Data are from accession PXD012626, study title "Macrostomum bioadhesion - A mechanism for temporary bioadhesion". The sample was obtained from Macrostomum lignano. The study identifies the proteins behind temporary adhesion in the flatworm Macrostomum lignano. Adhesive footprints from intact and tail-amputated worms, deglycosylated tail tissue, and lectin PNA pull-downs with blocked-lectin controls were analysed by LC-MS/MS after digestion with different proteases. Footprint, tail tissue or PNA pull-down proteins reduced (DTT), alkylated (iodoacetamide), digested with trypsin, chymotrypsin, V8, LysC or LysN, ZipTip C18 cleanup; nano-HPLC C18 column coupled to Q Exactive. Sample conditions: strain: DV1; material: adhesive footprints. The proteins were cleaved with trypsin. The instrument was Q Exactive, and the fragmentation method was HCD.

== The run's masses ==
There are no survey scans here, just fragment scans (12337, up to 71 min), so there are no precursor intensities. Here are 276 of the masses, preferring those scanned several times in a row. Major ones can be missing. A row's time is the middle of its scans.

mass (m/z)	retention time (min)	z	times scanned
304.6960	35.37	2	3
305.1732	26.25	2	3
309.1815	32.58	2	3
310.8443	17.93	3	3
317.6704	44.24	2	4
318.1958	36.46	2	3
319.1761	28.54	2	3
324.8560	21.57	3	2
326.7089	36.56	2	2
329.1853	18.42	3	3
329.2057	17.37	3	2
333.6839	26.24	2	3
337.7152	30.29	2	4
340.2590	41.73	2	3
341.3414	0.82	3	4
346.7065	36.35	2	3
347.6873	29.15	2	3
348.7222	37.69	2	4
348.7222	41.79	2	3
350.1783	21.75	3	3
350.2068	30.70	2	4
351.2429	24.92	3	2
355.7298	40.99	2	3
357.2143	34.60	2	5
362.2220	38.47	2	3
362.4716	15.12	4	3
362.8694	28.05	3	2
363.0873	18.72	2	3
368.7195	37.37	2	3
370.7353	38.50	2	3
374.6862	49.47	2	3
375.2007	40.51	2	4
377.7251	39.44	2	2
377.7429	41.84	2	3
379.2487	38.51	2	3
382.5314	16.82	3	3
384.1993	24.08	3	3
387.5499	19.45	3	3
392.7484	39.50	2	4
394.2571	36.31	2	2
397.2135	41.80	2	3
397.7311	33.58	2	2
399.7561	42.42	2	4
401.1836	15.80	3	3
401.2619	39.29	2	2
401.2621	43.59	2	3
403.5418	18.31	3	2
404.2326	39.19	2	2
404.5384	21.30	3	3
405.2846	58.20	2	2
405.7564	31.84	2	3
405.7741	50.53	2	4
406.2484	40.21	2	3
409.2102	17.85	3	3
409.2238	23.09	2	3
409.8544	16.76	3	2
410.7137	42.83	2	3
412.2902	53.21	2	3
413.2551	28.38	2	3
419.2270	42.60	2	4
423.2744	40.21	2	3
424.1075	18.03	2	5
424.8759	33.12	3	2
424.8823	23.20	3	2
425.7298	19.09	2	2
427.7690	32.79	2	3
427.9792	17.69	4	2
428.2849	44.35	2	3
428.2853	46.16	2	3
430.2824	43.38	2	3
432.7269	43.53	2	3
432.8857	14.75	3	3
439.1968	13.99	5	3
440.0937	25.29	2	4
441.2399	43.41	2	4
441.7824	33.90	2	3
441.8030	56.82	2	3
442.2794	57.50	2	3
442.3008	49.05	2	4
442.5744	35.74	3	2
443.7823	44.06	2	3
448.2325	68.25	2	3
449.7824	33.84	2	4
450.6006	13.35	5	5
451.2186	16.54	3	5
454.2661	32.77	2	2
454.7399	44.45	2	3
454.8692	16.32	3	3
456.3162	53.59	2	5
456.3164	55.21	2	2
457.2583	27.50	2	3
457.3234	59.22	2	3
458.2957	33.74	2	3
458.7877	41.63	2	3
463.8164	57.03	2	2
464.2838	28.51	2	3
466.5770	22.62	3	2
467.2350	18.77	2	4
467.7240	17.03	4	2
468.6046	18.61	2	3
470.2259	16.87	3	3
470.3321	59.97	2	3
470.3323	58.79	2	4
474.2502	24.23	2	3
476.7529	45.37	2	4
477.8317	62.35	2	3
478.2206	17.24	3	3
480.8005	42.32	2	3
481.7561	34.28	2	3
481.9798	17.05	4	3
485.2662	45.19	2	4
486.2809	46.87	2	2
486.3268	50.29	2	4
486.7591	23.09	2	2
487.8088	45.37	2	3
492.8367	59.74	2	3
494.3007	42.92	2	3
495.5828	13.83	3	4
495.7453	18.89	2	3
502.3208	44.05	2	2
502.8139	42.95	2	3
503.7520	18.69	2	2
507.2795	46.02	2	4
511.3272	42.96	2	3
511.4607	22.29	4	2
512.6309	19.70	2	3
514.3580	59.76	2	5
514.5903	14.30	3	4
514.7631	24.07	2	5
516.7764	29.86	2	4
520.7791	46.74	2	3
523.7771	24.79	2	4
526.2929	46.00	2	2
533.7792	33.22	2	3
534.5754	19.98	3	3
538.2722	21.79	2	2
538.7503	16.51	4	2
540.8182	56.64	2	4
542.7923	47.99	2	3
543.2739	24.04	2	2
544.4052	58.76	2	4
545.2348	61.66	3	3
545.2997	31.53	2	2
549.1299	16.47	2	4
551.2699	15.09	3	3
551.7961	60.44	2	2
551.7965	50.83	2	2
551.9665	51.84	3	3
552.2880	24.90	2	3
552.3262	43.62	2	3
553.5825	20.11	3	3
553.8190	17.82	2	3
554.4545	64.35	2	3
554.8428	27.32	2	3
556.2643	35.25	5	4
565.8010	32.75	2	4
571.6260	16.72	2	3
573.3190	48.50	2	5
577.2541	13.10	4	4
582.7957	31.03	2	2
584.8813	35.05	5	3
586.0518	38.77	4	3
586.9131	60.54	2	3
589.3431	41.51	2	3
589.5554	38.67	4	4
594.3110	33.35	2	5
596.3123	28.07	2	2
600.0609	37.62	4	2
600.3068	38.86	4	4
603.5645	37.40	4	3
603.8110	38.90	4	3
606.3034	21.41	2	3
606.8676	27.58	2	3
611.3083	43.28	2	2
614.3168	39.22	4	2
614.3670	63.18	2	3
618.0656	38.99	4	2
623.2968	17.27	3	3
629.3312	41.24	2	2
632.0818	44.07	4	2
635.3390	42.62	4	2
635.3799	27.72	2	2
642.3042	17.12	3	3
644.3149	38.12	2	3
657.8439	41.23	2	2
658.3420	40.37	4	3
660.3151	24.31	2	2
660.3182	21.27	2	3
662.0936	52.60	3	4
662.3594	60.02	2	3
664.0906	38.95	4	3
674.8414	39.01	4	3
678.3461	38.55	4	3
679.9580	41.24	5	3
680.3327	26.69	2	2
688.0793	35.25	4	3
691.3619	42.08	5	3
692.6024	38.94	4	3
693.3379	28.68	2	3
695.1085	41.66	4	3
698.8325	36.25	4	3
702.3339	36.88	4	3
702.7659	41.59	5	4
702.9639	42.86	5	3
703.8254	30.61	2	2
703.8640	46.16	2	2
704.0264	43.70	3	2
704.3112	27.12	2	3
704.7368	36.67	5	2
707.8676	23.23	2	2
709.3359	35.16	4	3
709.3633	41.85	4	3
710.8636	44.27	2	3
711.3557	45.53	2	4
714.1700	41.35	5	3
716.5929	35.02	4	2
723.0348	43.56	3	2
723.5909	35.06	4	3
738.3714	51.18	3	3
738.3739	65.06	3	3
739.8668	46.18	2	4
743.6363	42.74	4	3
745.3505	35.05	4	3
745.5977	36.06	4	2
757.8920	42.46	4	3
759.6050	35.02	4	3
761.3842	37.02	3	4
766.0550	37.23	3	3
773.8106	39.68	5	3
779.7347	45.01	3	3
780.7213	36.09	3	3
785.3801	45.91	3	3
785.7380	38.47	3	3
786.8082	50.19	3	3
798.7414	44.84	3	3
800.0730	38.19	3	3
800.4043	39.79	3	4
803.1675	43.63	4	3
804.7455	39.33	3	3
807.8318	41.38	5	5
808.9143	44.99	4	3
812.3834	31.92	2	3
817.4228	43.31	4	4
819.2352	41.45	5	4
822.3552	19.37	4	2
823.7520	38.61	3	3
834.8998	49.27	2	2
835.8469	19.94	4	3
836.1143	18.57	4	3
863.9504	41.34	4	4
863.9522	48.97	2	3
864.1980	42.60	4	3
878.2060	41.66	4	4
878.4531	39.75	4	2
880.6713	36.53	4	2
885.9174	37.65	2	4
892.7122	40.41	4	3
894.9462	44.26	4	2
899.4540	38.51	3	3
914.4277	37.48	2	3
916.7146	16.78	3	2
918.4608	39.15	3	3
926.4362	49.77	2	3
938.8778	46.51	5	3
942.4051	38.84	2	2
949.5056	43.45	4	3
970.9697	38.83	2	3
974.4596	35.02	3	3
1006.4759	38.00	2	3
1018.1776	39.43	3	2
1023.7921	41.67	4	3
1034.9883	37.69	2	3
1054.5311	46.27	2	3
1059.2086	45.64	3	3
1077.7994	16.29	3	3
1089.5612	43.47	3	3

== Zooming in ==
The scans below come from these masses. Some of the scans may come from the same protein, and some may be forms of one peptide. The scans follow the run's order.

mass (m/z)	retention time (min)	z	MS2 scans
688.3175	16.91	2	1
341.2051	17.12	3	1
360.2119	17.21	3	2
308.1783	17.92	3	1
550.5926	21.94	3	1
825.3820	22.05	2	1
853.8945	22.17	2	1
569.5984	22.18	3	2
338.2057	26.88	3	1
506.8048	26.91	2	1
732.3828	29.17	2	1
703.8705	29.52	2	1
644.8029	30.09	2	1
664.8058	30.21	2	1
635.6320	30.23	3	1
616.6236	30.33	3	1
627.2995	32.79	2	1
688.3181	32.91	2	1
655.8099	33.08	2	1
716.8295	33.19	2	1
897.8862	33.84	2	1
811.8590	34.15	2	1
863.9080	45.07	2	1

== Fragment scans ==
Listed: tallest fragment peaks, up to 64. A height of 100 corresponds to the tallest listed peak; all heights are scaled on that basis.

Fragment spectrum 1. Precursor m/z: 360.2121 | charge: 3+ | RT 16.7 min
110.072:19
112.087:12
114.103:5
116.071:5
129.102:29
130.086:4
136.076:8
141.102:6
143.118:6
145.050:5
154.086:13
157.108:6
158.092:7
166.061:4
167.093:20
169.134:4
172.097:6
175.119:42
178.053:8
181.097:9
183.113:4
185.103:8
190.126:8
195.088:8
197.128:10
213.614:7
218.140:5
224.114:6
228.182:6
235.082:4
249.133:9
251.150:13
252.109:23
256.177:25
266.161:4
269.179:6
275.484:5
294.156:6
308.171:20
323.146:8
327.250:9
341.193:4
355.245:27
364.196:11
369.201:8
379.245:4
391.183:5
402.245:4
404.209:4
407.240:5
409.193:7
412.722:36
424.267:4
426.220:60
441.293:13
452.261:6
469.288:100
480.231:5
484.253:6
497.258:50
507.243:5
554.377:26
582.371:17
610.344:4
Peak identities: {"175.119": "y1 +R", "369.201": "y2 +H(cam)", "185.103": "y2++", "426.220": "y3 +G", "213.614": "y3++", "497.258": "y4 +A", "249.133": "y4++", "610.344": "y5 +I", "256.177": "b2 +RV", "355.245": "b3 +V", "469.288": "b4 +N", "582.371": "b5 +I", "157.108": "y1-H2O", "158.092": "y1-NH3", "409.193": "y3-NH3", "480.231": "y4-NH3", "452.261": "b4-NH3", "228.182": "a2", "327.250": "a3", "441.293": "a4", "554.377": "a5", "224.114": "internal GH(cam)-CO", "252.109": "internal GH(cam)", "323.146": "internal AGH(cam)", "110.072": "imm H", "112.087": "imm R-NH3"}
Leading candidate: RVVNIAGH(cam)R (strong, 90%)
Source protein: Zonadhesin (A0A1I8GP21)

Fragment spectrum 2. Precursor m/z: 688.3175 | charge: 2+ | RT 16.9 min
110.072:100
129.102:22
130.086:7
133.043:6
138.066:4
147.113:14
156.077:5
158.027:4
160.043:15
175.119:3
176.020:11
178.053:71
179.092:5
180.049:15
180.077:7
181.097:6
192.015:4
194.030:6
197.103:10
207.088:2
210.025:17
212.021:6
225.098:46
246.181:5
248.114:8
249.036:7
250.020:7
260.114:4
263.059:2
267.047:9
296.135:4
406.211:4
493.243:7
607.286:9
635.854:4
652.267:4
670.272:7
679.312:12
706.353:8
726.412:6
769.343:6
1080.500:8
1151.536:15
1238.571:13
Peak identities: {"147.113": "y1 +K", "246.181": "y2 +V", "406.211": "y3 +C(cam)", "493.243": "y4 +S", "607.286": "y5 +N", "706.353": "y6 +V", "1080.500": "y10", "1151.536": "y11 +A", "1238.571": "y12 +S", "225.098": "b2 +HS", "296.135": "b3 +A", "670.272": "b7", "769.343": "b8 +V", "129.102": "y1-H2O", "130.086": "y1-NH3", "207.088": "b2-H2O", "652.267": "b7-H2O", "197.103": "a2", "679.312": "p-H2O++", "110.072": "imm H", "133.043": "imm C(cam)"}
Leading candidate: HSAGTTDVNSC(cam)VK (very strong, 99%)
Source protein: WSC domain-containing protein (BOX15_Mlig032065g1, A0A267G580)

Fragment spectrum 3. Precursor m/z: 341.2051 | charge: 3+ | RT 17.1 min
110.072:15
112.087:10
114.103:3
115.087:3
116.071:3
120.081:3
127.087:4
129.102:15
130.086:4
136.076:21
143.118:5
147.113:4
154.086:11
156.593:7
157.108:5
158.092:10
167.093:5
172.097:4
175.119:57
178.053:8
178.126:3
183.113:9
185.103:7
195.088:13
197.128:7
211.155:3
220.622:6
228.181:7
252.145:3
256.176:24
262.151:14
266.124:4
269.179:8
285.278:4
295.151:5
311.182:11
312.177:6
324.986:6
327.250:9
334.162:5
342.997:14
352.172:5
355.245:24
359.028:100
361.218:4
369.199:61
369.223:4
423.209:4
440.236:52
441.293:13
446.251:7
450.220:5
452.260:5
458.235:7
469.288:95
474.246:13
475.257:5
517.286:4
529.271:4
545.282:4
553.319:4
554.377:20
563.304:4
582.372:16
Compared with scan 1, this peptide measures about 57.02 Da lighter. Recurring here: scan 1's b2, b3, b4, b5 and y1. Shifted by that mass, divided by the ion's charge: that scan's y2 to 312.177, y2++ to 156.593, y3 to 369.199, y3++ to 185.103, y4 to 440.236.
Peak identities: {"175.119": "y1 +R", "312.177": "y2 +H", "156.593": "y2++", "369.199": "y3 +G", "185.103": "y3++", "440.236": "y4 +A", "220.622": "y4++", "553.319": "y5 +I", "256.176": "b2 +RV", "355.245": "b3 +V", "178.126": "b3++", "469.288": "b4 +N", "582.372": "b5 +I", "157.108": "y1-H2O", "158.092": "y1-NH3", "295.151": "y2-NH3", "352.172": "y3-NH3", "423.209": "y4-NH3", "120.081": "b2-NH3++", "452.260": "b4-NH3", "228.181": "a2", "327.250": "a3", "441.293": "a4", "554.377": "a5", "167.093": "internal GH-CO", "195.088": "internal GH", "266.124": "internal AGH", "110.072": "imm H", "112.087": "imm R-NH3"}
Leading candidate: RVVNIAGHR (very strong, 99%)
Source protein: Zonadhesin (A0A1I8GP21)

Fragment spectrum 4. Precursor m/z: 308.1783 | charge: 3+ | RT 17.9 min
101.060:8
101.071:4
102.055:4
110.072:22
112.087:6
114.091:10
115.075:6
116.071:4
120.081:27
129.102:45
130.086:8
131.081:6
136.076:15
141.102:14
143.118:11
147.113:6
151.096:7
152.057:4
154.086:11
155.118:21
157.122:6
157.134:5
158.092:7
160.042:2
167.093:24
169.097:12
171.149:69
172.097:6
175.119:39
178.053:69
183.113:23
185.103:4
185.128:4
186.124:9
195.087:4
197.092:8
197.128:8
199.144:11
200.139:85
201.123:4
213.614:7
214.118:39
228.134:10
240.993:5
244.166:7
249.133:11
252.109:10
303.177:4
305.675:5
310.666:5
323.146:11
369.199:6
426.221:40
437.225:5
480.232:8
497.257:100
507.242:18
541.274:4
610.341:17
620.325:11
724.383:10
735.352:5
Against scan 1, the neutral mass is about 156.10 Da lighter. Recurring here: scan 1's y1, y2, y2++, y3, y3++, y4, y4++ and y5. Shifted by that mass: that scan's b3 to 199.144 (b2 here).
Peak identities: {"175.119": "y1 +R", "369.199": "y2 +H(cam)", "185.103": "y2++", "426.221": "y3 +G", "213.614": "y3++", "497.257": "y4 +A", "249.133": "y4++", "610.341": "y5 +I", "305.675": "y5++", "724.383": "y6 +N", "199.144": "b2 +VV", "158.092": "y1-NH3", "480.232": "y4-NH3", "171.149": "a2", "323.146": "internal AGH(cam)", "110.072": "imm H", "112.087": "imm R-NH3"}
Leading candidate: VVNIAGH(cam)R (strong, 90%)
Source protein: Zonadhesin (A0A1I8GP21)

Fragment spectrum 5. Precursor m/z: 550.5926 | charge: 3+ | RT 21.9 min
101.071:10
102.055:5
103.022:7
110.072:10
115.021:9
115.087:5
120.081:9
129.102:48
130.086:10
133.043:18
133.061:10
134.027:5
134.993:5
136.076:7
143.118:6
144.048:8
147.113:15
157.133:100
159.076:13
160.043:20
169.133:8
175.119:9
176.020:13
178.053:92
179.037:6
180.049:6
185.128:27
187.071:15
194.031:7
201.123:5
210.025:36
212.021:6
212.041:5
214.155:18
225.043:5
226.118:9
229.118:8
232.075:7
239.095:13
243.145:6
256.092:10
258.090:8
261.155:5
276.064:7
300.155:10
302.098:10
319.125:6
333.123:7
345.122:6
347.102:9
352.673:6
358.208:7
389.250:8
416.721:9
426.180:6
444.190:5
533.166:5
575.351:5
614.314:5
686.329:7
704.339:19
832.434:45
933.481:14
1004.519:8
Peak identities: {"147.113": "y1 +K", "389.250": "y3 +NK", "575.351": "y5 +SV", "832.434": "y7 +PC(cam)", "416.721": "y7++", "933.481": "y8 +T", "1004.519": "y9 +A", "185.128": "b2 +AL", "300.155": "b3 +D", "129.102": "y1-H2O", "130.086": "y1-NH3", "157.133": "a2", "302.098": "internal DAD", "333.123": "internal C(cam)AT", "345.122": "internal PC(cam)S", "347.102": "internal ADC(cam)", "444.190": "internal PC(cam)SV", "686.329": "internal PC(cam)SVNK", "133.043": "imm C(cam)"}
Leading candidate: ALDADC(cam)ATPC(cam)SVNKK (very strong, 98%)
Source protein: WSC domain-containing protein (BOX15_Mlig032065g1, A0A267G580)

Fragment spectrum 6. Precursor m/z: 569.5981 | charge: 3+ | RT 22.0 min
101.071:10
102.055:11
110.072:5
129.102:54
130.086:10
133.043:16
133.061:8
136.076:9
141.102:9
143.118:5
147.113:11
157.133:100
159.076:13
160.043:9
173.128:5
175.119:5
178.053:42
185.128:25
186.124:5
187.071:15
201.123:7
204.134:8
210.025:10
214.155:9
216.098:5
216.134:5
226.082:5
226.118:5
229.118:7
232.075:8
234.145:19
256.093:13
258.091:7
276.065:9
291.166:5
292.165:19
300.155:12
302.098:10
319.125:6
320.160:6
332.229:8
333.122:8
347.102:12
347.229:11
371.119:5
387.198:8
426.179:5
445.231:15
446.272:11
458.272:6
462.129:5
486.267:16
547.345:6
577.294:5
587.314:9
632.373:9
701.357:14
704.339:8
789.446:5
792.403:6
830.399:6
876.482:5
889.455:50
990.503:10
Against scan 5, the neutral mass is about 57.02 Da heavier. Shared peaks include scan 5's b2, b3 and y1. Shifted by that mass, divided by the ion's charge: scan 5's y3 to 446.272, y5 to 632.373, y7 to 889.455, y7++ to 445.231, y8 to 990.503.
Peak identities: {"147.113": "y1 +K", "332.229": "y2 +K(cam)", "446.272": "y3 +N", "632.373": "y5 +SV", "792.403": "y6 +C(cam)", "889.455": "y7 +P", "445.231": "y7++", "990.503": "y8 +T", "185.128": "b2 +AL", "300.155": "b3 +D", "129.102": "y1-H2O", "130.086": "y1-NH3", "157.133": "a2", "302.098": "internal DAD", "333.122": "internal C(cam)AT", "347.102": "internal ADC(cam)", "462.129": "internal DADC(cam)", "486.267": "internal SVNK(cam)", "133.043": "imm C(cam)"}
Leading candidate: ALDADC(cam)ATPC(cam)SVNK(cam)K (moderate, 75%); else something unlisted (very weak, 25%)
Source protein: WSC domain-containing protein (BOX15_Mlig032065g1, A0A267G580), if the peptide is right

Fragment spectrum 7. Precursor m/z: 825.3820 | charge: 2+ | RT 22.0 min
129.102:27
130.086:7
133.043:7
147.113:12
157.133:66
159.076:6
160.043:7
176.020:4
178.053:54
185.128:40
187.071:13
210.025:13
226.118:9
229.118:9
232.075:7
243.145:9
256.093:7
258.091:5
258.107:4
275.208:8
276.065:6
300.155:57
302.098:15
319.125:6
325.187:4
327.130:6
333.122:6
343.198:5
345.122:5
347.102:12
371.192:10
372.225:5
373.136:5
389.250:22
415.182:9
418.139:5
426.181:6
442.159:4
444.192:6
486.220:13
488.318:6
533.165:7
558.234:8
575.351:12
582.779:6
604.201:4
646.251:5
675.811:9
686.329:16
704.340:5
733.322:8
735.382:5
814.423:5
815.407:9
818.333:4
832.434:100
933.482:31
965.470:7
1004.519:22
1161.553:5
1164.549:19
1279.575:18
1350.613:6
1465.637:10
The same neutral mass as scan 5, in a different charge state and at about the same time. Recurring here: scan 5's b2, b3, y1, y3, y5, y7, y8 and y9.
Peak identities: {"147.113": "y1 +K", "275.208": "y2 +K", "389.250": "y3 +N", "488.318": "y4 +V", "575.351": "y5 +S", "735.382": "y6 +C(cam)", "832.434": "y7 +P", "933.482": "y8 +T", "1004.519": "y9 +A", "1164.549": "y10 +C(cam)", "582.779": "y10++", "1279.575": "y11 +D", "1350.613": "y12 +A", "675.811": "y12++", "1465.637": "y13 +D", "733.322": "y13++", "185.128": "b2 +AL", "300.155": "b3 +D", "371.192": "b4 +A", "486.220": "b5 +D", "646.251": "b6 +C(cam)", "818.333": "b8 +AT", "129.102": "y1-H2O", "130.086": "y1-NH3", "372.225": "y3-NH3", "814.423": "y7-H2O", "815.407": "y7-NH3", "157.133": "a2", "343.198": "a4", "159.076": "internal DA-CO", "187.071": "internal DA", "229.118": "internal LD", "232.075": "internal C(cam)A", "243.145": "internal NK", "258.091": "internal PC(cam)", "276.065": "internal DC(cam)", "302.098": "internal DAD", "333.122": "internal C(cam)AT", "345.122": "internal PC(cam)S", "347.102": "internal ADC(cam)", "415.182": "internal LDAD", "418.139": "internal ADC(cam)A", "444.192": "internal PC(cam)SV", "558.234": "internal PC(cam)SVN", "686.329": "internal PC(cam)SVNK", "133.043": "imm C(cam)"}
Leading candidate: ALDADC(cam)ATPC(cam)SVNKK (very strong, 99%)
Source protein: WSC domain-containing protein (BOX15_Mlig032065g1, A0A267G580)

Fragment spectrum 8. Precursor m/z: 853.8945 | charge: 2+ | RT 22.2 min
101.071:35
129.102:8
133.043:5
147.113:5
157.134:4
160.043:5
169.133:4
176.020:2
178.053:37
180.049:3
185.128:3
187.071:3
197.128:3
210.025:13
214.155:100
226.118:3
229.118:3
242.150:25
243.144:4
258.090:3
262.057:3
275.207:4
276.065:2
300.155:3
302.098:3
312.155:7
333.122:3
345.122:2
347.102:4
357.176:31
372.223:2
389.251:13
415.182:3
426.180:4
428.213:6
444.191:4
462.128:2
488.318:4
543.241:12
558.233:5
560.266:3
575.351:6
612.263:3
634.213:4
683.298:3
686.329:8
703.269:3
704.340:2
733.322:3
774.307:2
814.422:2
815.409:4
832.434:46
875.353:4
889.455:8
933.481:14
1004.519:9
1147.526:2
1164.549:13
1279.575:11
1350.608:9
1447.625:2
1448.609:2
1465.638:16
Compared with scan 5, this peptide measures about 57.02 Da heavier. Shared peaks include that scan's y1, y3, y5, y7, y8 and y9. Moved by the same mass: that scan's b2 to 242.150, b3 to 357.176.
Peak identities: {"147.113": "y1 +K", "275.207": "y2 +K", "389.251": "y3 +N", "488.318": "y4 +V", "575.351": "y5 +S", "832.434": "y7 +PC(cam)", "933.481": "y8 +T", "1004.519": "y9 +A", "1164.549": "y10 +C(cam)", "1279.575": "y11 +D", "1350.608": "y12 +A", "1465.638": "y13 +D", "733.322": "y13++", "242.150": "b2 +(cam)-AL", "357.176": "b3 +D", "428.213": "b4 +A", "543.241": "b5 +D", "703.269": "b6 +C(cam)", "774.307": "b7 +A", "875.353": "b8 +T", "129.102": "y1-H2O", "372.223": "y3-NH3", "814.422": "y7-H2O", "815.409": "y7-NH3", "1147.526": "y10-NH3", "1447.625": "y13-H2O", "1448.609": "y13-NH3", "101.071": "a1", "214.155": "a2", "187.071": "internal DA", "229.118": "internal LD", "243.144": "internal NK", "258.090": "internal PC(cam)", "276.065": "internal DC(cam)", "300.155": "internal LDA", "302.098": "internal DAD", "333.122": "internal C(cam)AT", "345.122": "internal PC(cam)S", "347.102": "internal ADC(cam)", "415.182": "internal LDAD", "444.191": "internal PC(cam)SV", "462.128": "internal DADC(cam)", "558.233": "internal PC(cam)SVN", "686.329": "internal PC(cam)SVNK", "133.043": "imm C(cam)"}
Leading candidate: (cam)-ALDADC(cam)ATPC(cam)SVNKK (moderate, 65%); else something unlisted (very weak, 35%)
Source protein: WSC domain-containing protein (BOX15_Mlig032065g1, A0A267G580), if the peptide is right

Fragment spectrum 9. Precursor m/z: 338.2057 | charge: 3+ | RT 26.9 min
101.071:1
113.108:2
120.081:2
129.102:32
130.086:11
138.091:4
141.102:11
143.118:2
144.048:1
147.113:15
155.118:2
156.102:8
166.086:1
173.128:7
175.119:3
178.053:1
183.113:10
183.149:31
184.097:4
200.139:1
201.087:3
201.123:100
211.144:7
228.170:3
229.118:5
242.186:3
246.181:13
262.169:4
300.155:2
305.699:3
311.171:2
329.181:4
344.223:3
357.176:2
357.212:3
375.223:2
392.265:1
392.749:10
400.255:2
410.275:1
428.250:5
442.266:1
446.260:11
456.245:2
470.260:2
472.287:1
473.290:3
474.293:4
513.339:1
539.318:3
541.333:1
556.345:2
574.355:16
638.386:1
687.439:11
Peak identities: {"147.113": "y1 +K", "246.181": "y2 +V", "375.223": "y3 +E", "446.260": "y4 +A", "574.355": "y5 +K", "687.439": "y6 +L", "344.223": "y6++", "392.749": "y7++ +P", "262.169": "y7+++", "229.118": "b2 +DL", "638.386": "b6", "129.102": "y1-H2O", "130.086": "y1-NH3", "228.170": "y2-H2O", "357.212": "y3-H2O", "428.250": "y4-H2O", "556.345": "y5-H2O", "201.123": "a2", "183.149": "internal LP-CO", "200.139": "internal KA", "201.087": "internal AE", "211.144": "internal LP", "242.186": "internal LK", "300.155": "internal AEV", "311.171": "internal KAE-H2O", "329.181": "internal KAE", "410.275": "internal PLKA", "442.266": "internal LKAE", "539.318": "internal PLKAE"}
Leading candidate: DLPLKAEVK (very strong, 99%)
Source protein: WSC domain-containing protein (BOX15_Mlig032065g1, A0A267G580)

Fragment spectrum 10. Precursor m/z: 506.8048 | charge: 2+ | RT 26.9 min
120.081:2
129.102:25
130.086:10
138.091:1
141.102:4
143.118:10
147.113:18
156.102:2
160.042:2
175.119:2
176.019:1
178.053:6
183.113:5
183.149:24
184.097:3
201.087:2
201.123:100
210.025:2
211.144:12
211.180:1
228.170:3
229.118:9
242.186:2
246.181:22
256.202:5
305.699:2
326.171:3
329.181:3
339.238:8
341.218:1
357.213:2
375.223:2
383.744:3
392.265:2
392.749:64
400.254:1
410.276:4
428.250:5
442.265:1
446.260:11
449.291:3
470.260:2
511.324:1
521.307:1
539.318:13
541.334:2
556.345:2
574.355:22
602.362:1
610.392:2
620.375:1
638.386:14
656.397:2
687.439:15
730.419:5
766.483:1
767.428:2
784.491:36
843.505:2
The same neutral mass as scan 9, at another charge and at about the same time. The peaks in common include scan 9's b6, y1, y2, y3, y4, y5, y6 and y7++.
Peak identities: {"147.113": "y1 +K", "246.181": "y2 +V", "375.223": "y3 +E", "446.260": "y4 +A", "574.355": "y5 +K", "687.439": "y6 +L", "784.491": "y7 +P", "392.749": "y7++", "449.291": "y8++ +L", "229.118": "b2 +DL", "326.171": "b3 +P", "638.386": "b6 +LKA", "767.428": "b7 +E", "129.102": "y1-H2O", "130.086": "y1-NH3", "228.170": "y2-H2O", "357.213": "y3-H2O", "428.250": "y4-H2O", "556.345": "y5-H2O", "766.483": "y7-H2O", "383.744": "y7-H2O++", "620.375": "b6-H2O", "201.123": "a2", "610.392": "a6", "183.149": "internal LP-CO", "201.087": "internal AE", "211.144": "internal LP", "242.186": "internal LK", "329.181": "internal KAE", "339.238": "internal PLK", "410.276": "internal PLKA", "442.265": "internal LKAE", "539.318": "internal PLKAE"}
Leading candidate: DLPLKAEVK (very strong, 99%)
Source protein: WSC domain-containing protein (BOX15_Mlig032065g1, A0A267G580)

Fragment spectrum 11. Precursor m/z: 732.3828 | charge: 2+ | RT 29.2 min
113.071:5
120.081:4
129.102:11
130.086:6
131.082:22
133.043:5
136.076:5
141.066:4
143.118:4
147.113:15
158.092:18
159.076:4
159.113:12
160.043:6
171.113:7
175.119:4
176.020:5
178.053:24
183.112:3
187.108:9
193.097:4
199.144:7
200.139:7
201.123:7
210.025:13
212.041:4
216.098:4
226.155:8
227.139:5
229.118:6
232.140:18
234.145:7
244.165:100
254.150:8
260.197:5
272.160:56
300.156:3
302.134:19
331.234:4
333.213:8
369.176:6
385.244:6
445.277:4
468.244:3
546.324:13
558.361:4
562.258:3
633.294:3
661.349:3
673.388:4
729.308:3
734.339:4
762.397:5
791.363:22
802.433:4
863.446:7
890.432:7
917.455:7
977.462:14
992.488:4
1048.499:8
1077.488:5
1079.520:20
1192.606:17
Peak identities: {"147.113": "y1 +K", "234.145": "y2 +S", "333.213": "y3 +V", "546.324": "y6 +GGV", "661.349": "y7 +D", "762.397": "y8 +T", "863.446": "y9 +T", "992.488": "y10 +E", "1079.520": "y11 +S", "1192.606": "y12 +I", "159.076": "b1 +(cam)-T", "272.160": "b2 +L", "385.244": "b3 +I", "129.102": "y1-H2O", "130.086": "y1-NH3", "254.150": "b2-H2O", "131.082": "a1", "244.165": "a2", "159.113": "internal VS-CO", "183.112": "internal IS-H2O", "187.108": "internal VS", "199.144": "internal VV", "201.123": "internal IS"}
Leading candidate: (cam)-TLISETTDGGVVSK (strong, 85%); else something unlisted (very weak, 15%)
Source protein: Zonadhesin (A0A1I8GP21)

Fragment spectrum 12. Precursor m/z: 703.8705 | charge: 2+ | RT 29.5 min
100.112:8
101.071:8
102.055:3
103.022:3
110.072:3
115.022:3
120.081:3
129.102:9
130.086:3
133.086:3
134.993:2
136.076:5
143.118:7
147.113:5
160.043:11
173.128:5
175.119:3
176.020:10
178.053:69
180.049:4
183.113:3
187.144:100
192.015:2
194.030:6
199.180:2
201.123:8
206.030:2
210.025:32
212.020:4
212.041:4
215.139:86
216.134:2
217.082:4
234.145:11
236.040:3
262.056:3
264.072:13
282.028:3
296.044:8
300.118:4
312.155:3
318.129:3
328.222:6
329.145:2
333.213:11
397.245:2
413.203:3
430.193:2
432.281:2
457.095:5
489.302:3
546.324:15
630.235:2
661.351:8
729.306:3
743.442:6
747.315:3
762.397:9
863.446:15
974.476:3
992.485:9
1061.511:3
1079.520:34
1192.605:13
Relative to scan 11, this peptide measures about 57.02 Da lighter. Shared peaks include that scan's y3, y6, y7, y8, y9, y10, y11 and y12. Moved by the same mass: that scan's b2 to 215.139, b3 to 328.222.
Peak identities: {"147.113": "y1 +K", "234.145": "y2 +S", "333.213": "y3 +V", "432.281": "y4 +V", "489.302": "y5 +G", "546.324": "y6 +G", "661.351": "y7 +D", "762.397": "y8 +T", "863.446": "y9 +T", "992.485": "y10 +E", "1079.520": "y11 +S", "1192.605": "y12 +I", "215.139": "b2 +TL", "328.222": "b3 +I", "129.102": "y1-H2O", "130.086": "y1-NH3", "216.134": "y2-H2O", "974.476": "y10-H2O", "1061.511": "y11-H2O", "397.245": "b4-H2O", "187.144": "a2", "173.128": "internal IS-CO", "183.113": "internal IS-H2O", "201.123": "internal IS", "217.082": "internal SE", "300.118": "internal SET-H2O", "318.129": "internal SET", "329.145": "internal DGGV", "102.055": "imm E"}
Leading candidate: TLISETTDGGVVSK (very strong, 99%)
Source protein: Zonadhesin (A0A1I8GP21)

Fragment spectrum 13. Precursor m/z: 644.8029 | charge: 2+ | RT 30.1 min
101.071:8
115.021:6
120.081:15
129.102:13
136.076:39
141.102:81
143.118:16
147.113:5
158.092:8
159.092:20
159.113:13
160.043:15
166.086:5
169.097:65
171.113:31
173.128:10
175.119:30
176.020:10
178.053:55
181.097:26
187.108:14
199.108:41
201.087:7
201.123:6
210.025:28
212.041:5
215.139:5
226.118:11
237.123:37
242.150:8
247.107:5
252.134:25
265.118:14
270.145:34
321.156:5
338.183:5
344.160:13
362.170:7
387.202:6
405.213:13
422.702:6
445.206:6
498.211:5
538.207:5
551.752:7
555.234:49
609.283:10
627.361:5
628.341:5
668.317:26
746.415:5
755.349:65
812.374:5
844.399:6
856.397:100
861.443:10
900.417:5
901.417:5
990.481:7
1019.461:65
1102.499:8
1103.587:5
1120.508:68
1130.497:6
Peak identities: {"175.119": "y1 +R", "338.183": "y2 +Y", "498.211": "y3 +C(cam)", "555.234": "y4 +G", "668.317": "y5 +L", "755.349": "y6 +S", "856.397": "y7 +T", "1019.461": "y8 +Y", "1120.508": "y9 +T", "609.283": "y10++ +P", "169.097": "b2 +AP", "270.145": "b3 +T", "158.092": "y1-NH3", "321.156": "y2-NH3", "538.207": "y4-NH3", "1102.499": "y9-H2O", "551.752": "y9-H2O++", "252.134": "b3-H2O", "141.102": "a2", "242.150": "a3", "143.118": "internal LG-CO", "171.113": "internal LG", "173.128": "internal SL-CO", "181.097": "internal PT-H2O", "199.108": "internal PT", "201.123": "internal SL", "237.123": "internal TY-CO", "247.107": "internal TY-H2O", "265.118": "internal TY", "344.160": "internal PTY-H2O", "362.170": "internal PTY", "136.076": "imm Y"}
Leading candidate: APTYTSLGC(cam)YR (very strong, 99%)
Source protein: WSC domain-containing protein (BOX15_Mlig032065g1, A0A267G580)

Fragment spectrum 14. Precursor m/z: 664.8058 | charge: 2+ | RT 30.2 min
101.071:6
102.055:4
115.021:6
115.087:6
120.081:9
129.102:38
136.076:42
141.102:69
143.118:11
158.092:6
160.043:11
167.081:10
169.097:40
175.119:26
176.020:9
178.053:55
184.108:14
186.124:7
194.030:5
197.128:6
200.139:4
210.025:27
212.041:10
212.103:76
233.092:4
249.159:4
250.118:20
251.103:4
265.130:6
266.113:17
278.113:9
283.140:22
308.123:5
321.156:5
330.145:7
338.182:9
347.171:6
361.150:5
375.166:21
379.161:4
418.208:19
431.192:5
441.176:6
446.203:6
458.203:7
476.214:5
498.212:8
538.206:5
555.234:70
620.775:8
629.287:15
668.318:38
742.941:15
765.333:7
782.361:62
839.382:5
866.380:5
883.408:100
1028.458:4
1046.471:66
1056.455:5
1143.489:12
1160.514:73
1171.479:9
Peak identities: {"175.119": "y1 +R", "338.182": "y2 +Y", "498.212": "y3 +C(cam)", "555.234": "y4 +G", "668.318": "y5 +L", "782.361": "y6 +N", "883.408": "y7 +T", "1046.471": "y8 +Y", "1160.514": "y9 +N", "629.287": "y10++ +P", "169.097": "b2 +AP", "283.140": "b3 +N", "446.203": "b4 +Y", "158.092": "y1-NH3", "321.156": "y2-NH3", "538.206": "y4-NH3", "765.333": "y6-NH3", "866.380": "y7-NH3", "1028.458": "y8-H2O", "1143.489": "y9-NH3", "620.775": "y10-NH3++", "265.130": "b3-H2O", "266.113": "b3-NH3", "141.102": "a2", "418.208": "a4", "184.108": "internal PN-CO", "212.103": "internal PN", "250.118": "internal NY-CO", "278.113": "internal NY", "361.150": "internal NYT-H2O", "375.166": "internal PNY", "379.161": "internal NYT", "476.214": "internal PNYT", "136.076": "imm Y"}
Leading candidate: APNYTNLGC(cam)YR (very strong, 99%)
Source protein: a variant or close relative of WSC domain-containing protein (BOX15_Mlig032065g1, A0A267G580)

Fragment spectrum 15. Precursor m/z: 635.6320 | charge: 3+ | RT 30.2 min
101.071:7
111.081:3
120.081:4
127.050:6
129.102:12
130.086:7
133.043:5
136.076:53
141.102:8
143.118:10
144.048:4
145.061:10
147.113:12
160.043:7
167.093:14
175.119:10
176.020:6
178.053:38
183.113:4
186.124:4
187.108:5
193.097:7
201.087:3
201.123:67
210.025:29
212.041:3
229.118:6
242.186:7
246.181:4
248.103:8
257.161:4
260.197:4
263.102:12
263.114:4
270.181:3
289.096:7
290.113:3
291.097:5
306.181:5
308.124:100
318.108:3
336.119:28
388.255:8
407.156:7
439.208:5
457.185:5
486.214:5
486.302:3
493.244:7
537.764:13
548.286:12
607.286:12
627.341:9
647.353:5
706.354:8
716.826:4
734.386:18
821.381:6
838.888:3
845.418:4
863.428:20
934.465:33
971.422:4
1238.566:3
Compared with scan 2, this peptide measures about 529.25 Da heavier. The peaks in common include scan 2's y1, y2, y4, y5, y6 and y12.
Peak identities: {"147.113": "y1 +K", "246.181": "y2 +V", "493.244": "y4 +SC(cam)", "607.286": "y5 +N", "706.354": "y6 +V", "821.381": "y7 +D", "1238.566": "y12", "716.826": "y13++ +H(cam)", "838.888": "y15++ +PF", "229.118": "b2 +DL", "129.102": "y1-H2O", "130.086": "y1-NH3", "201.123": "a2", "120.081": "imm F", "133.043": "imm C(cam)"}
Leading candidate: DLPFH(cam)SAGTTDVNSC(cam)VK (moderate, 75%); else something unlisted (very weak, 25%)
Source protein: WSC domain-containing protein (BOX15_Mlig032065g1, A0A267G580), if the peptide is right

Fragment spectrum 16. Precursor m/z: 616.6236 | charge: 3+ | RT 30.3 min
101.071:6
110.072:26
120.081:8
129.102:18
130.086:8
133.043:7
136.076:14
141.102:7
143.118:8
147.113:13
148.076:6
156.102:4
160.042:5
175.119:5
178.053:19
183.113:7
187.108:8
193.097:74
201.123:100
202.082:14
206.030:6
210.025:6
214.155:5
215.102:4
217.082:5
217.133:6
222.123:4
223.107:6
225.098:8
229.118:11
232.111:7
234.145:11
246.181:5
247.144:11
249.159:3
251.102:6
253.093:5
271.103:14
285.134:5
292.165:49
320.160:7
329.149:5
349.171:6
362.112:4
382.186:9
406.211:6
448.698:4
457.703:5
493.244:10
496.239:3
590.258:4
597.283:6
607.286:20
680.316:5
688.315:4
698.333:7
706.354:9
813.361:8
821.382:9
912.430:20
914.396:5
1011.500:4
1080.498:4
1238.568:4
Against scan 2, this peptide measures about 472.23 Da heavier. Shared peaks include that scan's y1, y2, y3, y4, y5, y6, y10 and y12.
Peak identities: {"147.113": "y1 +K", "246.181": "y2 +V", "406.211": "y3 +C(cam)", "493.244": "y4 +S", "607.286": "y5 +N", "706.354": "y6 +V", "821.382": "y7 +D", "1080.498": "y10 +GTT", "1238.568": "y12 +SA", "688.315": "y13++ +H", "229.118": "b2 +DL", "349.171": "b6++", "129.102": "y1-H2O", "130.086": "y1-NH3", "590.258": "y5-NH3", "201.123": "a2", "362.112": "internal NSC(cam)", "382.186": "internal PFH", "110.072": "imm H", "120.081": "imm F", "133.043": "imm C(cam)"}
Leading candidate: DLPFHSAGTTDVNSC(cam)VK (very strong, 99%)
Source protein: WSC domain-containing protein (BOX15_Mlig032065g1, A0A267G580)

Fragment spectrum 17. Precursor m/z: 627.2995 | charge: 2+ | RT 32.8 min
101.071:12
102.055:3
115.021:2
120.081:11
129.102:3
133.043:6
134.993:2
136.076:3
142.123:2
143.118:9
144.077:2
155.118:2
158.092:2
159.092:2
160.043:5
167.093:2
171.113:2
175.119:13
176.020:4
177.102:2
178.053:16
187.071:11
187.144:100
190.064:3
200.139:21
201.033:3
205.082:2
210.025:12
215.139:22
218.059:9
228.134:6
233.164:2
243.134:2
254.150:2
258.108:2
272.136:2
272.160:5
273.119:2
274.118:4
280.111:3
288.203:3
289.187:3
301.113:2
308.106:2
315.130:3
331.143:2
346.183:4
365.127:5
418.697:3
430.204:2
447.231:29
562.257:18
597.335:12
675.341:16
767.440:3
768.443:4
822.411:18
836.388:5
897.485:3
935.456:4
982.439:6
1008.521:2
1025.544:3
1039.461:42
Peak identities: {"175.119": "y1 +R", "346.183": "y3 +GN", "447.231": "y4 +T", "562.257": "y5 +D", "675.341": "y6 +I", "822.411": "y7 +F", "982.439": "y8 +C(cam)", "1039.461": "y9 +G", "215.139": "b2 +TL", "272.160": "b3 +G", "158.092": "y1-NH3", "272.136": "y2-NH3", "430.204": "y4-NH3", "273.119": "y5-NH3++", "254.150": "b3-H2O", "187.144": "a2", "143.118": "internal LG-CO", "171.113": "internal LG", "190.064": "internal GC(cam)-CO", "218.059": "internal GC(cam)", "280.111": "internal C(cam)F-CO", "308.106": "internal C(cam)F", "331.143": "internal LGC(cam)", "365.127": "internal GC(cam)F", "120.081": "imm F", "133.043": "imm C(cam)"}
Leading candidate: TLGC(cam)FIDTGNR (very strong, 99%)
Source protein: a variant or close relative of WSC domain-containing protein (BOX15_Mlig032065g1, A0A267G580)

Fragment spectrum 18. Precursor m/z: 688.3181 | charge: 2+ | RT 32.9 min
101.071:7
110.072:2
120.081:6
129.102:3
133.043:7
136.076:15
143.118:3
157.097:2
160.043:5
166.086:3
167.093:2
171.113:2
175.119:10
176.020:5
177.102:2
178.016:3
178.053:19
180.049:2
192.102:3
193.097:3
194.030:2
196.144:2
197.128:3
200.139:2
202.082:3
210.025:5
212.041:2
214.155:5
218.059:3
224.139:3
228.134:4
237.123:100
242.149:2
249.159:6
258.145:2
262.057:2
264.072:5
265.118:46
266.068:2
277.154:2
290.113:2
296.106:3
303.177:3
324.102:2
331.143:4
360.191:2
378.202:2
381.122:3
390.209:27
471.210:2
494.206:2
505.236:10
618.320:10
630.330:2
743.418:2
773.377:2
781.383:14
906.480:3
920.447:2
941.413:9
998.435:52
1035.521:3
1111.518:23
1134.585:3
Peak identities: {"175.119": "y1 +R", "303.177": "y3 +GA", "390.209": "y4 +S", "505.236": "y5 +D", "618.320": "y6 +I", "781.383": "y7 +Y", "941.413": "y8 +C(cam)", "471.210": "y8++", "998.435": "y9 +G", "1111.518": "y10 +I", "265.118": "b2 +TY", "378.202": "b3 +I", "360.191": "b3-H2O", "237.123": "a2", "143.118": "internal IG-CO", "171.113": "internal IG", "218.059": "internal GC(cam)", "249.159": "internal YI-CO", "277.154": "internal YI", "296.106": "internal C(cam)Y-CO", "324.102": "internal C(cam)Y", "331.143": "internal IGC(cam)", "381.122": "internal GC(cam)Y", "494.206": "internal YIGC(cam)", "133.043": "imm C(cam)", "136.076": "imm Y"}
Leading candidate: TYIGC(cam)YIDSGAR (very strong, 99%)
Source protein: a variant or close relative of WSC domain-containing protein (BOX15_Mlig032065g1, A0A267G580)

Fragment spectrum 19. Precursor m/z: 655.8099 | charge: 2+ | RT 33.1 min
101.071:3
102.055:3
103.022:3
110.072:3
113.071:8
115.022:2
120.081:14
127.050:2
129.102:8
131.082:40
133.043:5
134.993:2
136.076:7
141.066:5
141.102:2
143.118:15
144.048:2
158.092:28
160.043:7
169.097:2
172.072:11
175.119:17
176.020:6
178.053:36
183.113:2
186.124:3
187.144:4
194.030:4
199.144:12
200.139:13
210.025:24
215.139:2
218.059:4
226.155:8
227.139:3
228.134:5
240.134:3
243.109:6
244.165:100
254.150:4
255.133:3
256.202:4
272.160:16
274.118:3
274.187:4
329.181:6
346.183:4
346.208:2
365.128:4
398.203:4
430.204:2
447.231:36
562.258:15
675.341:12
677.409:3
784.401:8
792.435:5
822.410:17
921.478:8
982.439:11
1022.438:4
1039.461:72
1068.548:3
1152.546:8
Compared with scan 17, the neutral mass is about 57.02 Da heavier. Shared peaks include that scan's y1, y3, y4, y5, y6, y7, y8 and y9. Shifted by that mass: scan 17's b2 to 272.160, b3 to 329.181.
Peak identities: {"175.119": "y1 +R", "346.183": "y3 +GN", "447.231": "y4 +T", "562.258": "y5 +D", "675.341": "y6 +I", "822.410": "y7 +F", "982.439": "y8 +C(cam)", "1039.461": "y9 +G", "1152.546": "y10 +L", "272.160": "b2 +(cam)-TL", "329.181": "b3 +G", "158.092": "y1-NH3", "430.204": "y4-NH3", "1022.438": "y9-NH3", "254.150": "b2-H2O", "131.082": "a1", "244.165": "a2", "172.072": "internal GN", "218.059": "internal GC(cam)", "365.128": "internal GC(cam)F", "120.081": "imm F", "133.043": "imm C(cam)"}
Leading candidate: (cam)-TLGC(cam)FIDTGNR (moderate, 80%); else something unlisted (very weak, 20%)
Source protein: a variant or close relative of WSC domain-containing protein (BOX15_Mlig032065g1, A0A267G580), if the peptide is right

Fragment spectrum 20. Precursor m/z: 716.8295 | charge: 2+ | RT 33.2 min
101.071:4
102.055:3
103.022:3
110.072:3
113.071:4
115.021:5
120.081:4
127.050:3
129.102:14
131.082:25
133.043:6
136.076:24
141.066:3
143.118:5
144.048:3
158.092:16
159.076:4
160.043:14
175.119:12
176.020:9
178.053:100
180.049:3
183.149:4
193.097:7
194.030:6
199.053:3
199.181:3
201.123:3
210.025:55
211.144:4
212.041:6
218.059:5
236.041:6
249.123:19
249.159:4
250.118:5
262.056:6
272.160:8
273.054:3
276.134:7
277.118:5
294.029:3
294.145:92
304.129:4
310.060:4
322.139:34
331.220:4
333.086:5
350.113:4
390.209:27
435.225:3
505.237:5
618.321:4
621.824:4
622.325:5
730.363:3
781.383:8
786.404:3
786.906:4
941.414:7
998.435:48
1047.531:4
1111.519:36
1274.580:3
Against scan 18, the neutral mass is about 57.02 Da heavier. Recurring here: that scan's y1, y4, y5, y6, y7, y8, y9 and y10. Moved by the same mass: scan 18's b2 to 322.139, b3 to 435.225.
Peak identities: {"175.119": "y1 +R", "390.209": "y4 +SGA", "505.237": "y5 +D", "618.321": "y6 +I", "781.383": "y7 +Y", "941.414": "y8 +C(cam)", "998.435": "y9 +G", "1111.519": "y10 +I", "1274.580": "y11 +Y", "159.076": "b1 +(cam)-T", "322.139": "b2 +Y", "435.225": "b3 +I", "158.092": "y1-NH3", "304.129": "b2-H2O", "131.082": "a1", "294.145": "a2", "218.059": "internal GC(cam)", "133.043": "imm C(cam)", "136.076": "imm Y"}
Leading candidate: (cam)-TYIGC(cam)YIDSGAR (moderate, 80%); else something unlisted (very weak, 20%)
Source protein: a variant or close relative of WSC domain-containing protein (BOX15_Mlig032065g1, A0A267G580), if the peptide is right

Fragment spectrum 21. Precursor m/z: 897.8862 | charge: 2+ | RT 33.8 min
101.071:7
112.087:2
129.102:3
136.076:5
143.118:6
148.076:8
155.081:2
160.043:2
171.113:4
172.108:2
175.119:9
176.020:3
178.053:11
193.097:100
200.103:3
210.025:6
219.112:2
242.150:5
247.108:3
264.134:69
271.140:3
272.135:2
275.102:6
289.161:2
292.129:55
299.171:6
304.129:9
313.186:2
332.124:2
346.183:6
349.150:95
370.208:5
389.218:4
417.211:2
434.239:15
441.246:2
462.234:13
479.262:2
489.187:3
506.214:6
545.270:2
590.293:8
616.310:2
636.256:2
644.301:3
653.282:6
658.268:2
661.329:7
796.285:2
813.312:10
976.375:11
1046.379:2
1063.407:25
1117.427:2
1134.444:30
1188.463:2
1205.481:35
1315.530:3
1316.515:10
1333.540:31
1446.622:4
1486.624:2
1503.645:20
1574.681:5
Peak identities: {"175.119": "y1 +R", "289.161": "y2 +N", "346.183": "y3 +G", "506.214": "y4 +C(cam)", "653.282": "y5 +F", "813.312": "y6 +C(cam)", "976.375": "y7 +Y", "1063.407": "y8 +S", "1134.444": "y9 +A", "1205.481": "y10 +A", "1333.540": "y11 +Q", "1446.622": "y12 +I", "1503.645": "y13 +G", "1574.681": "y14 +A", "292.129": "b2 +(cam)-YA", "349.150": "b3 +G", "462.234": "b4 +I", "590.293": "b5 +Q", "661.329": "b6 +A", "272.135": "y2-NH3", "489.187": "y4-NH3", "636.256": "y5-NH3", "796.285": "y6-NH3", "1046.379": "y8-NH3", "1117.427": "y9-NH3", "1188.463": "y10-NH3", "1315.530": "y11-H2O", "1316.515": "y11-NH3", "658.268": "y11-H2O++", "1486.624": "y13-NH3", "644.301": "b6-NH3", "193.097": "a1", "264.134": "a2", "434.239": "a4", "143.118": "internal GI-CO", "171.113": "internal GI", "172.108": "internal QA-CO", "200.103": "internal QA", "242.150": "internal IQ", "271.140": "internal QAA", "299.171": "internal GIQ", "313.186": "internal IQA", "370.208": "internal AGIQ", "101.071": "imm Q", "112.087": "imm R-NH3", "136.076": "imm Y"}
Leading candidate: (cam)-YAGIQAASYC(cam)FC(cam)GNR (strong, 85%); else something unlisted (very weak, 15%)
Source protein: WSC domain-containing protein (BOX15_Mlig032065g1, A0A267G580)

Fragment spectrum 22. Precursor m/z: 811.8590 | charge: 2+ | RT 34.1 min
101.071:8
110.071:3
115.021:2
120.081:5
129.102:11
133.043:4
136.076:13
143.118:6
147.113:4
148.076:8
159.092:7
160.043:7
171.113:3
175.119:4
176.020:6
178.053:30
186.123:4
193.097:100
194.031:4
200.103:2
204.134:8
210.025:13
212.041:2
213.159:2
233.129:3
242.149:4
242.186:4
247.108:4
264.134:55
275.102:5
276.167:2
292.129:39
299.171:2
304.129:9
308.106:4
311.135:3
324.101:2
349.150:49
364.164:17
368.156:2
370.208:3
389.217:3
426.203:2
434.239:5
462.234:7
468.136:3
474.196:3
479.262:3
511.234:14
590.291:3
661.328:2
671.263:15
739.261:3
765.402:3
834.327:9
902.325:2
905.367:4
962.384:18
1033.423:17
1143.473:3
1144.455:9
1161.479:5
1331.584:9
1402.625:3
Peak identities: {"147.113": "y1 +K", "204.134": "y2 +G", "364.164": "y3 +C(cam)", "511.234": "y4 +F", "671.263": "y5 +C(cam)", "834.327": "y6 +Y", "905.367": "y7 +A", "962.384": "y8 +G", "1033.423": "y9 +A", "1161.479": "y10 +Q", "1331.584": "y12 +GL", "1402.625": "y13 +A", "292.129": "b2 +(cam)-YA", "349.150": "b3 +G", "462.234": "b4 +L", "590.291": "b5 +Q", "661.328": "b6 +A", "129.102": "y1-H2O", "186.123": "y2-H2O", "1144.455": "y10-NH3", "193.097": "a1", "264.134": "a2", "434.239": "a4", "143.118": "internal GL-CO", "171.113": "internal GL", "200.103": "internal QA", "242.149": "internal LQ", "299.171": "internal GLQ", "308.106": "internal C(cam)F", "324.101": "internal YC(cam)", "370.208": "internal AGLQ", "468.136": "internal C(cam)FC(cam)", "101.071": "imm Q", "120.081": "imm F", "133.043": "imm C(cam)", "136.076": "imm Y"}
Leading candidate: (cam)-YAGLQAGAYC(cam)FC(cam)GK (strong, 85%); else something unlisted (very weak, 15%)
Source protein: WSC domain-containing protein (BOX15_Mlig032065g1, A0A267G580)

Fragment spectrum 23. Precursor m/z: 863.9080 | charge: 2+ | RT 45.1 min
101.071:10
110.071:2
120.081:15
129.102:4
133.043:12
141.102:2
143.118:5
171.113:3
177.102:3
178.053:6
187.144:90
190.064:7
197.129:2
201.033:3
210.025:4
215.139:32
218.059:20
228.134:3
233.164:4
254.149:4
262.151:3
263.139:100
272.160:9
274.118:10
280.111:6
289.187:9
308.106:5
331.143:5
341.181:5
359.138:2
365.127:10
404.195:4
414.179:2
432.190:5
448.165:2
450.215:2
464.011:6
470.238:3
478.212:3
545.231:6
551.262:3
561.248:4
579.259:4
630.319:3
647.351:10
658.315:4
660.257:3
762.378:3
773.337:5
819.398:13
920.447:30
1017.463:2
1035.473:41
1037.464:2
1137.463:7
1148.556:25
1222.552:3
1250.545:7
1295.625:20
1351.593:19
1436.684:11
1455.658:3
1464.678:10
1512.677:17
Peak identities: {"263.139": "y2 +PF", "647.351": "y5 +RDL", "762.378": "y6 +D", "819.398": "y7 +G", "920.447": "y8 +T", "1035.473": "y9 +D", "1148.556": "y10 +I", "1295.625": "y11 +F", "1455.658": "y12 +C(cam)", "1512.677": "y13 +G", "215.139": "b2 +TL", "272.160": "b3 +G", "432.190": "b4 +C(cam)", "579.259": "b5 +F", "1351.593": "b12", "1464.678": "b13 +L", "630.319": "y5-NH3", "1017.463": "y9-H2O", "197.129": "b2-H2O", "254.149": "b3-H2O", "414.179": "b4-H2O", "561.248": "b5-H2O", "187.144": "a2", "404.195": "a4", "551.262": "a5", "1436.684": "a13", "143.118": "internal LG-CO", "171.113": "internal LG", "190.064": "internal GC(cam)-CO", "218.059": "internal GC(cam)", "280.111": "internal C(cam)F-CO", "308.106": "internal C(cam)F", "331.143": "internal LGC(cam)", "365.127": "internal GC(cam)F", "478.212": "internal LGC(cam)F", "120.081": "imm F", "133.043": "imm C(cam)"}
Leading candidate: TLGC(cam)FIDTGDRDLPF (very strong, 99%)
Source protein: WSC domain-containing protein (BOX15_Mlig032065g1, A0A267G580)

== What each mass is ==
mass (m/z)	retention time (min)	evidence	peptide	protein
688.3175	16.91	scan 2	HSAGTTDVNSC(cam)VK	WSC domain-containing protein (A0A267G580)
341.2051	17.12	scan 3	RVVNIAGHR	Zonadhesin (A0A1I8GP21)
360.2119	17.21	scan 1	RVVNIAGH(cam)R	Zonadhesin (A0A1I8GP21)
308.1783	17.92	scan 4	VVNIAGH(cam)R	Zonadhesin (A0A1I8GP21)
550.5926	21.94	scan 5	ALDADC(cam)ATPC(cam)SVNKK	WSC domain-containing protein (A0A267G580)
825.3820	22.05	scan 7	ALDADC(cam)ATPC(cam)SVNKK	WSC domain-containing protein (A0A267G580)
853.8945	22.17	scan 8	(cam)-ALDADC(cam)ATPC(cam)SVNKK (uncertain)	WSC domain-containing protein (A0A267G580), if the peptide is right
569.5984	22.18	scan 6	ALDADC(cam)ATPC(cam)SVNK(cam)K (uncertain)	WSC domain-containing protein (A0A267G580), if the peptide is right
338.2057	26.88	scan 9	DLPLKAEVK	WSC domain-containing protein (A0A267G580)
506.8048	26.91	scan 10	DLPLKAEVK	WSC domain-containing protein (A0A267G580)
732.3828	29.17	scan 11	(cam)-TLISETTDGGVVSK	Zonadhesin (A0A1I8GP21)
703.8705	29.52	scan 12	TLISETTDGGVVSK	Zonadhesin (A0A1I8GP21)
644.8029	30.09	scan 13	APTYTSLGC(cam)YR	WSC domain-containing protein (A0A267G580)
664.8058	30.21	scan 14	APNYTNLGC(cam)YR	a variant or close relative of WSC domain-containing protein (A0A267G580)
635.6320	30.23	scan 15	DLPFH(cam)SAGTTDVNSC(cam)VK (uncertain)	WSC domain-containing protein (A0A267G580), if the peptide is right
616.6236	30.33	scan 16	DLPFHSAGTTDVNSC(cam)VK	WSC domain-containing protein (A0A267G580)
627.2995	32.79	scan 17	TLGC(cam)FIDTGNR	a variant or close relative of WSC domain-containing protein (A0A267G580)
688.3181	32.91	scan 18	TYIGC(cam)YIDSGAR	a variant or close relative of WSC domain-containing protein (A0A267G580)
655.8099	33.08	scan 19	(cam)-TLGC(cam)FIDTGNR (uncertain)	a variant or close relative of WSC domain-containing protein (A0A267G580), if the peptide is right
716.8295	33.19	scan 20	(cam)-TYIGC(cam)YIDSGAR (uncertain)	a variant or close relative of WSC domain-containing protein (A0A267G580), if the peptide is right
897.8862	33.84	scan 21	(cam)-YAGIQAASYC(cam)FC(cam)GNR	WSC domain-containing protein (A0A267G580)
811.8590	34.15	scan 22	(cam)-YAGLQAGAYC(cam)FC(cam)GK	WSC domain-containing protein (A0A267G580)
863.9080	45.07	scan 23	TLGC(cam)FIDTGDRDLPF	WSC domain-containing protein (A0A267G580)

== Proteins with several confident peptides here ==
- Scans 1, 3, 4, 11 and 12: 3 peptides of Zonadhesin (A0A1I8GP21). These scans cover residues 2254-2262 and 2434-2447 of its 2498 residues.
- Scans 2, 5, 7, 9, 10, 13, 14, 16, 17, 18, 21, 22 and 23: 11 peptides of WSC domain-containing protein (BOX15_Mlig032065g1, A0A267G580) or of its close relatives. Scans 6, 8, 15, 19 and 20 may belong here too.